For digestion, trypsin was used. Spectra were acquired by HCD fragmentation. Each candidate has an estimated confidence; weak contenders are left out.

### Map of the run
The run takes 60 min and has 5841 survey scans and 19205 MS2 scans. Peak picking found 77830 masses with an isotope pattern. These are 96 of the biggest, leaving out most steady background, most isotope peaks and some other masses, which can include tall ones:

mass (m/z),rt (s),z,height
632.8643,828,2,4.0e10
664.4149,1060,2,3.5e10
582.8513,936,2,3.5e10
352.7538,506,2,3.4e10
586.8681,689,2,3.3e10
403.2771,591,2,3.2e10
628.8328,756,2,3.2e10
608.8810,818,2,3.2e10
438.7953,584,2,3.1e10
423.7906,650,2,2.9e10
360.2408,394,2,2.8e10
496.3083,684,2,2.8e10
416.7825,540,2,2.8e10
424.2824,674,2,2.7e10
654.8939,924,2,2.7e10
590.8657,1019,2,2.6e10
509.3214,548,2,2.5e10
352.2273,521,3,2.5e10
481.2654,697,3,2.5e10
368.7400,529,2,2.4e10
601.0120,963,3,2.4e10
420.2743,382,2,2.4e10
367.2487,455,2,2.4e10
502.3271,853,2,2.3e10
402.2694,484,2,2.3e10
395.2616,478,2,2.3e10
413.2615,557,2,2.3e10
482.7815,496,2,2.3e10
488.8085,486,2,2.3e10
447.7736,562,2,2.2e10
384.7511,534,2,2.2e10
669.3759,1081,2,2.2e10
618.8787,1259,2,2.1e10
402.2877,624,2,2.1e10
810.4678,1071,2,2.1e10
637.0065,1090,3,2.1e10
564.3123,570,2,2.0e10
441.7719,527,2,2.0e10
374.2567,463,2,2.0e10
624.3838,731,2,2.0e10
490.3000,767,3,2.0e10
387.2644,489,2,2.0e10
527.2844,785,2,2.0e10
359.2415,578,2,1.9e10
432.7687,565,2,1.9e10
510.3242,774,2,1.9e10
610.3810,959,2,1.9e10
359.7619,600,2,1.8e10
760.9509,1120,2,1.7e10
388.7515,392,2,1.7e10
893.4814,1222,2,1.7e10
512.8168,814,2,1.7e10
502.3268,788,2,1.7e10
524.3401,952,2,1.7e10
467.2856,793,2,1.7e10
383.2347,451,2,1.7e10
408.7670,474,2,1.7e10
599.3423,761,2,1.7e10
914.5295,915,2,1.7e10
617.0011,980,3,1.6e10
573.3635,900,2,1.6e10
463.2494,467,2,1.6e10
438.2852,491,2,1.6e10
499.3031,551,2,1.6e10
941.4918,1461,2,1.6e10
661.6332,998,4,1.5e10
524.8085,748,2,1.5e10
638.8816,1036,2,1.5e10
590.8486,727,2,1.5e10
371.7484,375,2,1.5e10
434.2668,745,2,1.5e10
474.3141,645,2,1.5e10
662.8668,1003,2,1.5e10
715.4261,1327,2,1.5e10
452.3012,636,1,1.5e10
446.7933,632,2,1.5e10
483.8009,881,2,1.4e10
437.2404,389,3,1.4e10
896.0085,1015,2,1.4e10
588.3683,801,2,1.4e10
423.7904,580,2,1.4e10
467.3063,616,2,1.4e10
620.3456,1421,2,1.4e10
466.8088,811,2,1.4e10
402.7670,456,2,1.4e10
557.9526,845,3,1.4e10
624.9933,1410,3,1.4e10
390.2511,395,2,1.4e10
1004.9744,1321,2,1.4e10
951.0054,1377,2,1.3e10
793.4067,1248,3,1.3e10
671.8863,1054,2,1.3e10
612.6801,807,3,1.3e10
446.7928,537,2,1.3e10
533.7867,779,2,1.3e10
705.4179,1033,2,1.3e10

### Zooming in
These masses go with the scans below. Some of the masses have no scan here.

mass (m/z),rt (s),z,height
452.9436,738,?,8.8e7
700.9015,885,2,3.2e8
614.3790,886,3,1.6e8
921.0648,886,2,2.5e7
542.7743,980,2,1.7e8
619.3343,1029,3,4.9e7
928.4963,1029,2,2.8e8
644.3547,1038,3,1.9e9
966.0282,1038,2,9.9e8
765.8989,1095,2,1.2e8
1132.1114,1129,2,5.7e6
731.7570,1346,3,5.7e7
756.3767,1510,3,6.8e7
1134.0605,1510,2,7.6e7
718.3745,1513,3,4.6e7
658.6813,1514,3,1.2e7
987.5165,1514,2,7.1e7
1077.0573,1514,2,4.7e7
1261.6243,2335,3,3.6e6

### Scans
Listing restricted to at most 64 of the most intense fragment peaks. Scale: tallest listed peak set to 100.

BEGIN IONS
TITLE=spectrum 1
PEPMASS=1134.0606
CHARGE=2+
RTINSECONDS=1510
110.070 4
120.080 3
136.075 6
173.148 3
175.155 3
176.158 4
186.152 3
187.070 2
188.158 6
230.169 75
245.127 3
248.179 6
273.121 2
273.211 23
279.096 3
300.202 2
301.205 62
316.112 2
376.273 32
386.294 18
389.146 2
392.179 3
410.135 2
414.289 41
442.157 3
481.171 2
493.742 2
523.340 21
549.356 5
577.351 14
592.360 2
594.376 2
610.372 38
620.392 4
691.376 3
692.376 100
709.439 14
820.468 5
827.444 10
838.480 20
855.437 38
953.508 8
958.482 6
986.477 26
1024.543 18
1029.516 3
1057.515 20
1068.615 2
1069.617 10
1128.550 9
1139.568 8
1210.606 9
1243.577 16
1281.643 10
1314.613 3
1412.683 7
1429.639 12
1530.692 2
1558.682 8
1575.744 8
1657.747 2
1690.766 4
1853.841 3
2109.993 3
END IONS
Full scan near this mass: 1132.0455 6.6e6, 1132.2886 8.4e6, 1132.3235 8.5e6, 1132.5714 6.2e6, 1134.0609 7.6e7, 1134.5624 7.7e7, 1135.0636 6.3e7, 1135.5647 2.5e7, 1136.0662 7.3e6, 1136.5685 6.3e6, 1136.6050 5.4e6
Best match: (+229.16)-AIYDYMAADADEVSFK(+229.16) - almost certain, 99%
Peak labels: 692.376 [b4]; 230.169 [tag ion]; 301.205 [b1]; 414.289 [b2]; 610.372 [y3]; 855.437 [b5]; 376.273 [y1]; 986.477 [b6]; 273.211 [a1]; 523.340 [y2]; 838.480 [y5]; 1057.515 [b7]; 1024.543 [y7]; 386.294 [a2]; 1243.577 [b9]; 577.351 [b3]; 709.439 [y4]; 1429.639 [b11]; 827.444 [a5]; 1281.643 [y10]; 1210.606 [y9]; 1128.550 [b8]; 1558.682 [b12]; 1575.744 [y12]; 1139.568 [y8]; 953.508 [y6]; 1412.683 [y11]; 136.075 [immonium Y]; 958.482 [a6]; 820.468 [y5-H2O]; 549.356 [a3]; 1690.766 [y13]; 1853.841 [y14]; 120.080 [immonium F]; 1314.613 [b10]; 279.096 [internal YD]; 442.157 [internal YDY]; 392.179 [internal IYD]; 1029.516 [a7]; 481.171 [internal DYMA]; 1657.747 [b13]; 410.135 [internal DYM]; 592.360 [y3-H2O]; 1530.692 [a12]; 187.070 [internal AD]; 389.146 [internal MAAD]; 316.112 [internal ADE]

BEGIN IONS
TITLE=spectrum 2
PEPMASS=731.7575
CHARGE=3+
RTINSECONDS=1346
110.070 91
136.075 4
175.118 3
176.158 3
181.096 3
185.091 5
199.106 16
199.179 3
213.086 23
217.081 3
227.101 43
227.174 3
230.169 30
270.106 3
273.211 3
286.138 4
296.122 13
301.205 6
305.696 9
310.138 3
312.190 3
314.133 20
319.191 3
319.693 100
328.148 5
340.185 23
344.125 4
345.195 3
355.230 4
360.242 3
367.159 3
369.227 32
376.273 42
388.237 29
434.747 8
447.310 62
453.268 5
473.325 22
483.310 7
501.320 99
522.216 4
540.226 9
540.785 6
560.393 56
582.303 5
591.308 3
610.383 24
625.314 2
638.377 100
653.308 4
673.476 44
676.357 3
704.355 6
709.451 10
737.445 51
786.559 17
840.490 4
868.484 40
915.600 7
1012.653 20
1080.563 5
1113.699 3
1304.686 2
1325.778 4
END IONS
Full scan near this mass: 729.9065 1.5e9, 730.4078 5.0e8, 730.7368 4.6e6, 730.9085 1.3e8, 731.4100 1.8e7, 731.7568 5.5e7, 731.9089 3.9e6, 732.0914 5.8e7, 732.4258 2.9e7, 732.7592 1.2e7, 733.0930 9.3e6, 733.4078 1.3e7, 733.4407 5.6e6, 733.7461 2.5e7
Best match: (+229.16)-ASIHVMPDTPEILLAK(+229.16) - almost certain, 99%
Peak labels: 319.693 [b4 2+]; 638.377 [b4]; 501.320 [b3]; 110.070 [immonium H]; 447.310 [y2]; 560.393 [y3]; 737.445 [b5]; 673.476 [y4]; 227.101 [internal PE]; 376.273 [y1]; 868.484 [b6]; 369.227 [b5 2+]; 230.169 [tag ion]; 388.237 [b2]; 610.383 [a4]; 340.185 [internal PEI]; 213.086 [internal PD]; 473.325 [a3]; 314.133 [internal PDT]; 1012.653 [y7]; 786.559 [y5]; 199.106 [internal TP]; 296.122 [internal PDT-H2O]; 709.451 [a5]; 540.226 [internal PDTPE]; 434.747 [b6 2+]; 915.600 [y6]; 483.310 [b3-H2O]; 301.205 [b1]; 704.355 [b11 2+]; 540.785 [b8 2+]; 328.148 [internal TPE]; 1080.563 [b8]; 453.268 [internal PEIL]; 582.303 [b9-H2O 2+]; 185.091 [internal PD-CO]; 344.125 [internal MPD]; 1325.778 [y10]; 840.490 [a6]; 653.308 [internal PDTPEI]; 591.308 [b9 2+]; 310.138 [internal TPE-H2O]; 360.242 [a2]; 181.096 [internal TP-H2O]; 1113.699 [y8]; 273.211 [a1]; 199.179 [internal IL-CO]; 227.174 [internal IL]; 217.081 [internal DT]

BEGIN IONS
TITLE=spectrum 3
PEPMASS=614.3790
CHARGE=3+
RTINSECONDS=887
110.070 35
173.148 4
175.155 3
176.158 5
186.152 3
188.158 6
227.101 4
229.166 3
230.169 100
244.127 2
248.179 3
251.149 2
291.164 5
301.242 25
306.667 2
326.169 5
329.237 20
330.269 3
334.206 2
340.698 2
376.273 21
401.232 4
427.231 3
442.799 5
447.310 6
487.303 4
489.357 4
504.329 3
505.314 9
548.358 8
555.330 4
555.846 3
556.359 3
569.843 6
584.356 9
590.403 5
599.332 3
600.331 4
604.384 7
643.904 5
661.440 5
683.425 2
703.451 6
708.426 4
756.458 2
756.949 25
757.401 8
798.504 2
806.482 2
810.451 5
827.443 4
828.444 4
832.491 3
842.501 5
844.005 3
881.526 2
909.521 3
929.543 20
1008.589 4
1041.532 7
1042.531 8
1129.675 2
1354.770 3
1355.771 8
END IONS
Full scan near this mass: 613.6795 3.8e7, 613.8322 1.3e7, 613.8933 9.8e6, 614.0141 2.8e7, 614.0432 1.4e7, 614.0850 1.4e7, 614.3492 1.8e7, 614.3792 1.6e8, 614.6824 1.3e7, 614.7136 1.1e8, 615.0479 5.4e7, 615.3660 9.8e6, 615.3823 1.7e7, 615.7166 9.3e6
Best match: (+229.16)-VPEK(+229.16)PEVVEK(+229.16) - almost certain, 99%
Peak labels: 230.169 [tag ion]; 301.242 [a1]; 756.949 [y9 2+]; 376.273 [y1]; 929.543 [y6]; 329.237 [b1]; 584.356 [internal PEK(+229.16)]; 505.314 [y2]; 604.384 [y3]; 569.843 [b6 2+]; 703.451 [y4]; 810.451 [internal PEK(+229.16)PE]; 326.169 [internal PEV]; 643.904 [y7 2+]; 487.303 [y2-H2O]; 708.426 [y8 2+]; 555.330 [b3]; 909.521 [internal PEK(+229.16)PEV]; 832.491 [y5]; 683.425 [internal K(+229.16)PEV]
Another precursor seems to contribute: (+229.16)-GNPTVEVDLHTAK(+229.16) (3+, m/z 613.68): 401.232 [b2]; 447.310 [y2]; 548.358 [y3]; 599.332 [b4]; 798.504 [y5]; 827.443 [b6]; 1041.532 [b8]

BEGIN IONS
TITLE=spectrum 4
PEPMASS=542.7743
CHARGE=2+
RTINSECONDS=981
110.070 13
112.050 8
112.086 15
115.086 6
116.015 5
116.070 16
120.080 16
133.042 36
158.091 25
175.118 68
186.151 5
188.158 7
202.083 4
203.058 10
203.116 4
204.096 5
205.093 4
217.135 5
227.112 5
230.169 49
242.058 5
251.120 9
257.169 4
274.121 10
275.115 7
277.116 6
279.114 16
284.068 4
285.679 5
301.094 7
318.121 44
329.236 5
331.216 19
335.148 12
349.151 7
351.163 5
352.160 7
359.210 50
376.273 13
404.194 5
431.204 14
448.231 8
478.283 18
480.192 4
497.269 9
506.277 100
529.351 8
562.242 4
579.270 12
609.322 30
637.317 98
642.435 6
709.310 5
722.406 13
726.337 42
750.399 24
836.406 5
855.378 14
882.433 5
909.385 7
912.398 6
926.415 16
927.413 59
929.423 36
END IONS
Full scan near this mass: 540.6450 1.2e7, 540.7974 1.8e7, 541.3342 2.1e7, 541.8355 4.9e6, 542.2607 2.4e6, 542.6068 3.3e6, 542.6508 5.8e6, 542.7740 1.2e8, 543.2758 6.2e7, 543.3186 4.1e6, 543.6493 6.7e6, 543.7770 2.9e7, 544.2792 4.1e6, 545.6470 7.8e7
Best match: unknown

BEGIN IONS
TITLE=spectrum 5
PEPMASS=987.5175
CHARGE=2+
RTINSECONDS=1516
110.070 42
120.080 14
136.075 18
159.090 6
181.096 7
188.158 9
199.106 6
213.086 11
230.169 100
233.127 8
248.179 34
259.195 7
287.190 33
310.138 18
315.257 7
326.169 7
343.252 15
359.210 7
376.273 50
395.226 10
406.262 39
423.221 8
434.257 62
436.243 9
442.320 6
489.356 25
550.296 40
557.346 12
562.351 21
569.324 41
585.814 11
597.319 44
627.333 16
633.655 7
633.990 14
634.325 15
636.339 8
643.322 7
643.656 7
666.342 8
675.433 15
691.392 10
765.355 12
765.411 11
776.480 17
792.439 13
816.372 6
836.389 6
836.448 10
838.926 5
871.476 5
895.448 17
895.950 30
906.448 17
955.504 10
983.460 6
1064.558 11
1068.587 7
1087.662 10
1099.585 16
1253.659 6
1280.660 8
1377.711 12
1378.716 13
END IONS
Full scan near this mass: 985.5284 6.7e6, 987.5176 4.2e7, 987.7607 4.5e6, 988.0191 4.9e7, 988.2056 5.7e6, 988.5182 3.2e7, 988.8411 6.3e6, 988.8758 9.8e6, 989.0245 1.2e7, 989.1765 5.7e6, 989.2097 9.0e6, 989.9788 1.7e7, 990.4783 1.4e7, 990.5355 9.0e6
Best match: (+229.16)-GFYPPDIYTEWK(+229.16) - almost certain, 99%
Peak labels: 230.169 [tag ion]; 434.257 [b2]; 376.273 [y1]; 597.319 [b3]; 569.324 [a3]; 406.262 [a2]; 287.190 [b1]; 562.351 [y2]; 310.138 [internal PPD]; 136.075 [immonium Y]; 906.448 [b6]; 120.080 [immonium F]; 792.439 [y4]; 1378.716 [y9 13C]; 1377.711 [y9]; 691.392 [y3]; 955.504 [y5]; 423.221 [internal PPDI]; 1280.660 [y8]; 326.169 [internal PDI]; 1068.587 [y6]; 259.195 [a1]; 159.090 [immonium W]
Another precursor seems to contribute: (+229.16)-RGDEIALDATISGSPYPTITWIK(+229.16) (3+, m/z 988.21): 489.356 [y2]; 675.433 [y3]; 776.480 [y4]; 871.476 [b6]; 1087.662 [y7]; 1099.585 [b8]

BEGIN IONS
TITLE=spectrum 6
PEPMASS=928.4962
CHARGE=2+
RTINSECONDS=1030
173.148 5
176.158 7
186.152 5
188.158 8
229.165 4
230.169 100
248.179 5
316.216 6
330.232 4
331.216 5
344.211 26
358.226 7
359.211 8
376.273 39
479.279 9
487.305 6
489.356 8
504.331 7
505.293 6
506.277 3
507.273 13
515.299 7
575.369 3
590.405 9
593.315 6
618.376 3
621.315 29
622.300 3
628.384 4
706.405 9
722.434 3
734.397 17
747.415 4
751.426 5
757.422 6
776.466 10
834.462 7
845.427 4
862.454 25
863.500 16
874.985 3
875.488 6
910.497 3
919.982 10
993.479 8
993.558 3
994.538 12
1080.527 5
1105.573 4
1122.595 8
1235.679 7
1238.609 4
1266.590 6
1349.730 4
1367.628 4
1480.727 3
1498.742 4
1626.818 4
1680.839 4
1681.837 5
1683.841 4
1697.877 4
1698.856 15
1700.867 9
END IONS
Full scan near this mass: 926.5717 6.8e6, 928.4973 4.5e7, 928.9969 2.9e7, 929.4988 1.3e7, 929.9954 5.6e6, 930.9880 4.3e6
Best match: (+229.16)-NYNLQMSGETLK(+229.16) - almost certain, 99%
Peak labels: 230.169 [tag ion]; 376.273 [y1]; 621.315 [b3]; 344.211 [b1]; 862.454 [b5]; 734.397 [b4]; 863.500 [y6]; 507.273 [b2]; 994.538 [y7]; 776.466 [y5]; 919.982 [parent-NH3 2+]; 706.405 [a4]; 479.279 [a2]; 590.405 [y3]; 489.356 [y2]; 1122.595 [y8]; 1235.679 [y9]; 834.462 [a5]; 316.216 [a1]; 1266.590 [b9]; 593.315 [a3]; 1080.527 [b7]; 1367.628 [b10]; 1105.573 [y8-NH3]; 1349.730 [y10]; 845.427 [b5-NH3]; 1480.727 [b11]

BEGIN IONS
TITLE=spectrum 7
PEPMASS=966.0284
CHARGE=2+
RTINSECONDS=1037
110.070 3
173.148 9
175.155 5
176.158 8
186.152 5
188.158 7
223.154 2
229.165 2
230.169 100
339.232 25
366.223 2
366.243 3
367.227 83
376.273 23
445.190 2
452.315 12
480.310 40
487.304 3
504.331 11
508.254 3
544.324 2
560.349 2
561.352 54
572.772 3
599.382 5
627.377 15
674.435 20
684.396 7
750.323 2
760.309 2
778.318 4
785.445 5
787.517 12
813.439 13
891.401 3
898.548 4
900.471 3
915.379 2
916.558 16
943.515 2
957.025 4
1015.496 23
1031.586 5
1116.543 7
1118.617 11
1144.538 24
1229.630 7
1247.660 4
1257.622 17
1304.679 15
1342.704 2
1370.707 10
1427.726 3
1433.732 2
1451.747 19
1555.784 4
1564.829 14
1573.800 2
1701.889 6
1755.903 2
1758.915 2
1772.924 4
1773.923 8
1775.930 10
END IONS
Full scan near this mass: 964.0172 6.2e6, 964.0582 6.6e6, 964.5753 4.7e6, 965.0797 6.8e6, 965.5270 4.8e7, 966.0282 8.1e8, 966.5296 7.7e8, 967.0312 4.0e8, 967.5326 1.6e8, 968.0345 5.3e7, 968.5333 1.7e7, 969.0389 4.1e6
Best match: (+229.16)-HIFGESDELIGQK(+229.16) - almost certain, 99%
Peak labels: 230.169 [tag ion]; 367.227 [b1]; 561.352 [y3]; 480.310 [b2]; 339.232 [a1]; 1144.538 [b8]; 1015.496 [b7]; 376.273 [y1]; 674.435 [y4]; 1451.747 [y11]; 1257.622 [b9]; 916.558 [y6]; 1304.679 [y10]; 627.377 [b3]; 1564.829 [y12]; 813.439 [b5]; 787.517 [y5]; 452.315 [a2]; 504.331 [y2]; 1118.617 [y8]; 1370.707 [b10]; 1116.543 [a8]; 684.396 [b4]; 1229.630 [a9]; 1031.586 [y7]; 785.445 [a5]; 599.382 [a3]; 1555.784 [b12]; 898.548 [y6-H2O]; 957.025 [parent-H2O 2+]; 1247.660 [y9]; 900.471 [b6]; 1427.726 [b11]; 508.254 [b7 2+]; 110.070 [immonium H]; 572.772 [b8 2+]; 487.304 [y2-NH3]; 544.324 [y3-NH3]; 1342.704 [a10]; 1433.732 [y11-H2O]; 445.190 [internal SDEL]

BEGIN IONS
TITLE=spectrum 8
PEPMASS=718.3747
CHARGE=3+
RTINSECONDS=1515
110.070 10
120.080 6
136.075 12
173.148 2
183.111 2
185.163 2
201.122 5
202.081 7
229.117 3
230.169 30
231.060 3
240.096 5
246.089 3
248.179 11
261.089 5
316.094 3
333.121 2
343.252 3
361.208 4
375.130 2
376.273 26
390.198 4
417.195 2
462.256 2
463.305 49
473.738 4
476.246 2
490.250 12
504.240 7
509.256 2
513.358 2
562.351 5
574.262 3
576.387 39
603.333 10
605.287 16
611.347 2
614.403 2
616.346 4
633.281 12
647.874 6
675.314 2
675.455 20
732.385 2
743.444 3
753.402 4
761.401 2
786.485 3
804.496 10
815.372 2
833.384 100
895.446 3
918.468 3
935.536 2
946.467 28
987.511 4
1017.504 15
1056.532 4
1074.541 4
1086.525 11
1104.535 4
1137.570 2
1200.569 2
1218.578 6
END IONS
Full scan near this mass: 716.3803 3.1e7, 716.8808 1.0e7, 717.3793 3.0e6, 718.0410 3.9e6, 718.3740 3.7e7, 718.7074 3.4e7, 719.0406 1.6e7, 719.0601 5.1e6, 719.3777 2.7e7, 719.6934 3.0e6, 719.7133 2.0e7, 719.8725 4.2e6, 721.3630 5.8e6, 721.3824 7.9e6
Best match: (+229.16)-MEIDDLASNMEVISK(+229.16) - almost certain, 99%
Peak labels: 833.384 [b5]; 463.305 [y2]; 576.387 [y3]; 230.169 [tag ion]; 946.467 [b6]; 376.273 [y1]; 675.455 [y4]; 1017.504 [b7]; 490.250 [b2]; 1086.525 [b8-H2O]; 603.333 [b3]; 804.496 [y5]; 202.081 [internal SN]; 1218.578 [b9]; 201.122 [internal IS]; 261.089 [internal ME]; 1104.535 [b8]; 361.208 [b1]; 231.060 [internal DD]; 786.485 [y5-H2O]; 229.117 [internal ID]; 918.468 [a6]; 246.089 [internal NM]; 815.372 [b5-H2O]; 462.256 [a2]; 1200.569 [b9-H2O]; 375.130 [internal NME]; 333.121 [internal SNM]; 935.536 [y6]; 183.111 [internal IS-H2O]

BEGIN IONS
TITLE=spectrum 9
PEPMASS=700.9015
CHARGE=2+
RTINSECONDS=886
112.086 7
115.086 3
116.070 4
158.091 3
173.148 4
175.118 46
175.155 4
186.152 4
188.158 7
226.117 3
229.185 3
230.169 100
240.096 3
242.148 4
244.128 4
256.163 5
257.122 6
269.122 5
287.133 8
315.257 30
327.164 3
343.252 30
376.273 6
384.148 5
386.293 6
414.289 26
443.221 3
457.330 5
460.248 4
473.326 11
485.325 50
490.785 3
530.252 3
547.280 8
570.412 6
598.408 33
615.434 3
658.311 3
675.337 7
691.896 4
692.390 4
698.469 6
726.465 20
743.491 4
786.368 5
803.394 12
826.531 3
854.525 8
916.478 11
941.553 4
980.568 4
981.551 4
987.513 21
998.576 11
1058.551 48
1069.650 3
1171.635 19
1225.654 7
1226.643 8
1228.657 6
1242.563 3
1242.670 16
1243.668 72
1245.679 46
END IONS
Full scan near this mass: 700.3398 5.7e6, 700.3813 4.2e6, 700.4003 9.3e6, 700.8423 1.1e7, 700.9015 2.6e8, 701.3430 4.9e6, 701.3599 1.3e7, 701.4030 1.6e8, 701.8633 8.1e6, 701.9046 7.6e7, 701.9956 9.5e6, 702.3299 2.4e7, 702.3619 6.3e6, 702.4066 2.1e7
Best match: (+229.16)-LAAIQQSGVER - almost certain, 99%
Peak labels: 230.169 [tag ion]; 485.325 [b3]; 1058.551 [y10]; 175.118 [y1]; 598.408 [b4]; 343.252 [b1]; 315.257 [a1]; 414.289 [b2]; 987.513 [y9]; 726.465 [b5]; 803.394 [y7]; 998.576 [b8]; 916.478 [y8]; 854.525 [b6]; 287.133 [y2-NH3]; 547.280 [y5]; 112.086 [immonium R-NH3]; 675.337 [y6]; 257.122 [internal QQ]; 386.293 [a2]; 698.469 [a5]; 570.412 [a4]; 786.368 [y7-NH3]; 457.330 [a3]; 256.163 [internal AAI]; 460.248 [y4]; 692.390 [parent-NH3 2+]; 941.553 [b7]; 981.551 [b8-NH3]; 244.128 [internal SGV]; 691.896 [parent-H2O 2+]; 980.568 [b8-H2O]; 242.148 [internal IQ]; 658.311 [y6-NH3]; 226.117 [internal SGV-H2O]; 158.091 [y1-NH3]; 443.221 [y4-NH3]; 530.252 [y5-NH3]; 826.531 [a6]

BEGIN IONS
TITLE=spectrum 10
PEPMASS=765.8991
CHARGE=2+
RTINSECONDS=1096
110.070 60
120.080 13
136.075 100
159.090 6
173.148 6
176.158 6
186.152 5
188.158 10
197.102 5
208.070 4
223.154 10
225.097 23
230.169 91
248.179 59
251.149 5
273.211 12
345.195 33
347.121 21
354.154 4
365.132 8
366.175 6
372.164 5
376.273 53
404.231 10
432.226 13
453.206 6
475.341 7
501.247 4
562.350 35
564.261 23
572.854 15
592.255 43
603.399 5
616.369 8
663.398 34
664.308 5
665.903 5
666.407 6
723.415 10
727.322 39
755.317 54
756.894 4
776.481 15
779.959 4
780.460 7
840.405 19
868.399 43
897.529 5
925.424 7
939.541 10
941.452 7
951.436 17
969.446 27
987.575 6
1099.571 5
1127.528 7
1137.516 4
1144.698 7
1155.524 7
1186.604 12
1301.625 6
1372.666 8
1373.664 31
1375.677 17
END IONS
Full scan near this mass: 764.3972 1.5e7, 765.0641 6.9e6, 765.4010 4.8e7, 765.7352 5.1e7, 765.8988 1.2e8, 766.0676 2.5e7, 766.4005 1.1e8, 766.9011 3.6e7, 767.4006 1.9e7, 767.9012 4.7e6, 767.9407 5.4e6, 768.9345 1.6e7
Best match: (+229.16)-DSC(+57.02)YLTWK(+229.16) - almost certain, 99%
Peak labels: 136.075 [immonium Y]; 230.169 [tag ion]; 755.317 [b4]; 376.273 [y1]; 592.255 [b3]; 868.399 [b5]; 727.322 [a4]; 562.350 [y2]; 663.398 [y3]; 345.195 [b1]; 969.446 [b6]; 564.261 [a3]; 840.405 [a5]; 951.436 [b6-H2O]; 776.481 [y4]; 432.226 [b2]; 1186.604 [y7]; 404.231 [a2]; 939.541 [y5]; 941.452 [a6]; 1155.524 [b7]; 1127.528 [a7]; 159.090 [immonium W]; 1099.571 [y6]; 756.894 [parent-H2O 2+]; 1137.516 [b7-H2O]

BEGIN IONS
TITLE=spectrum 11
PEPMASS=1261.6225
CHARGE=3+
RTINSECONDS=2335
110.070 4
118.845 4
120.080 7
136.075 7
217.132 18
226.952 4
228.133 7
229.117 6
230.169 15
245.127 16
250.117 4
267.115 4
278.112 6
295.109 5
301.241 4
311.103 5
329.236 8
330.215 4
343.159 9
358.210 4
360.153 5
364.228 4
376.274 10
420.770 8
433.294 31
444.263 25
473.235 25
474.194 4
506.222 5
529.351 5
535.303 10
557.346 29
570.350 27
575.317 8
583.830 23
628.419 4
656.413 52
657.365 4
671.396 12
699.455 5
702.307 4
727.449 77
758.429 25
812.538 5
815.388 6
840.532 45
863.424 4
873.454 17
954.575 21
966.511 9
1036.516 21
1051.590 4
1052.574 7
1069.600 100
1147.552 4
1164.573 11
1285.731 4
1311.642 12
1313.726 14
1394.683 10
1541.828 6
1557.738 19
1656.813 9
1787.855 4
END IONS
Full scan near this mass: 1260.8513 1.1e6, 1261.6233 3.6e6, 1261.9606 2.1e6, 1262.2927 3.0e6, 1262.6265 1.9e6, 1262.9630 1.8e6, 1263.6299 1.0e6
Best match: (+229.16)-VDIVAINDPFIDLNYM(+15.99)VYMFQYDSTHGK(+229.16) - about even, 55%; alternatively (+229.16)-VDIVAINDPFIDLNYMVYM(+15.99)FQYDSTHGK(+229.16) - about even, 40%
Peak labels for the leading candidate: 1069.600 [b8]; 727.449 [b5]; 656.413 [b4]; 840.532 [b6]; 433.294 [y2]; 557.346 [b3]; 570.350 [y3]; 758.429 [y5]; 473.235 [internal DPFI]; 444.263 [b2]; 1036.516 [y7]; 954.575 [b7]; 217.132 [internal PF-CO]; 873.454 [y6]; 245.127 [internal PF]; 230.169 [tag ion]; 1313.726 [b10]; 671.396 [y4]; 1311.642 [y9]; 1164.573 [y8]; 376.274 [y1]; 343.159 [internal IND]; 329.236 [b1]; 136.075 [immonium Y]; 228.133 [internal IN]; 120.080 [immonium F]; 1052.574 [b8-NH3]; 1541.828 [b12]; 278.112 [internal NY]; 229.117 [internal DI]; 295.109 [internal YM]; 360.153 [internal DPF]; 506.222 [internal DLNY]; 311.103 [internal YM(+15.99)]; 699.455 [a5]; 529.351 [a3]; 812.538 [a6]; 267.115 [internal YM-CO]; 1147.552 [y8-NH3]; 1051.590 [b8-H2O]; 110.070 [immonium H]; 1285.731 [a10]; 1787.855 [y13-CH4SO]; 628.419 [a4]; 250.117 [internal NY-CO]; 358.210 [internal PFI]; 301.241 [a1]; 474.194 [internal NDPF]

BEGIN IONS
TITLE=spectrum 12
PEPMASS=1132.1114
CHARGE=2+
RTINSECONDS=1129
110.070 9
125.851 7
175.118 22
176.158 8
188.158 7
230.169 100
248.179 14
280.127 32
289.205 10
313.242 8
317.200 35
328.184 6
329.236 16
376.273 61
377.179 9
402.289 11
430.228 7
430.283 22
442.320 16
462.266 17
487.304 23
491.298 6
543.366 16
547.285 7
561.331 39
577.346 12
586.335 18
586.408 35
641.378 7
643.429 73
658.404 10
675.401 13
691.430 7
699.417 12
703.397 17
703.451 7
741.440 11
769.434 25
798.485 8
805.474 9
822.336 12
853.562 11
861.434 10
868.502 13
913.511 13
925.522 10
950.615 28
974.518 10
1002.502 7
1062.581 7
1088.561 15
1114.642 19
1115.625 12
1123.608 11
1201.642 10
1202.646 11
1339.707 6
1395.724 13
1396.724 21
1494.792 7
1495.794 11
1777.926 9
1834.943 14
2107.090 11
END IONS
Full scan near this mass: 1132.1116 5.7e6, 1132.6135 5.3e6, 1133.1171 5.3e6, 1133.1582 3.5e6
Best match: (+229.16)-SLGPGQVGHLNLGQDVSSLR - almost certain, 99%
Peak labels: 230.169 [tag ion]; 561.331 [y5]; 317.200 [b1]; 769.434 [b6]; 487.304 [b3]; 430.283 [b2]; 175.118 [y1]; 1396.724 [y13 13C]; 462.266 [y4]; 1088.561 [y10]; 868.502 [b7]; 1395.724 [y13]; 1123.608 [parent-NH3 2+]; 402.289 [a2]; 741.440 [a6]; 1495.794 [y14 13C]; 1202.646 [y11 13C]; 1201.642 [y11]; 861.434 [y8]; 925.522 [b8]; 289.205 [a1]; 974.518 [y9]; 110.070 [immonium H]; 641.378 [b5]; 1062.581 [b9]; 1494.792 [y14]

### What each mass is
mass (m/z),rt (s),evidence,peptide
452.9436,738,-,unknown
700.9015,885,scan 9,(+229.16)-LAAIQQSGVER
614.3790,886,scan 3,(+229.16)-VPEK(+229.16)PEVVEK(+229.16)
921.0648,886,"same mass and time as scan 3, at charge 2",(+229.16)-VPEK(+229.16)PEVVEK(+229.16)
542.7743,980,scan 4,unknown
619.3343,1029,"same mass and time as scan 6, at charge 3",(+229.16)-NYNLQMSGETLK(+229.16)
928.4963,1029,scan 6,(+229.16)-NYNLQMSGETLK(+229.16)
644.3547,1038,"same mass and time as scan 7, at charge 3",(+229.16)-HIFGESDELIGQK(+229.16)
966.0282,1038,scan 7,(+229.16)-HIFGESDELIGQK(+229.16)
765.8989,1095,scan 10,(+229.16)-DSC(+57.02)YLTWK(+229.16)
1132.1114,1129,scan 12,(+229.16)-SLGPGQVGHLNLGQDVSSLR
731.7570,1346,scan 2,(+229.16)-ASIHVMPDTPEILLAK(+229.16)
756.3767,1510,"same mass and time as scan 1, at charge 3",(+229.16)-AIYDYMAADADEVSFK(+229.16)
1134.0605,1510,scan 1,(+229.16)-AIYDYMAADADEVSFK(+229.16)
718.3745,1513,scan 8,(+229.16)-MEIDDLASNMEVISK(+229.16)
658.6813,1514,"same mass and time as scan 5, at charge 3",(+229.16)-GFYPPDIYTEWK(+229.16)
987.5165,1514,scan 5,(+229.16)-GFYPPDIYTEWK(+229.16)
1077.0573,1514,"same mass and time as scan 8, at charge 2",(+229.16)-MEIDDLASNMEVISK(+229.16)
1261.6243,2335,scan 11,(+229.16)-VDIVAINDPFIDLNYM(+15.99)VYMFQYDSTHGK(+229.16) (site uncertain)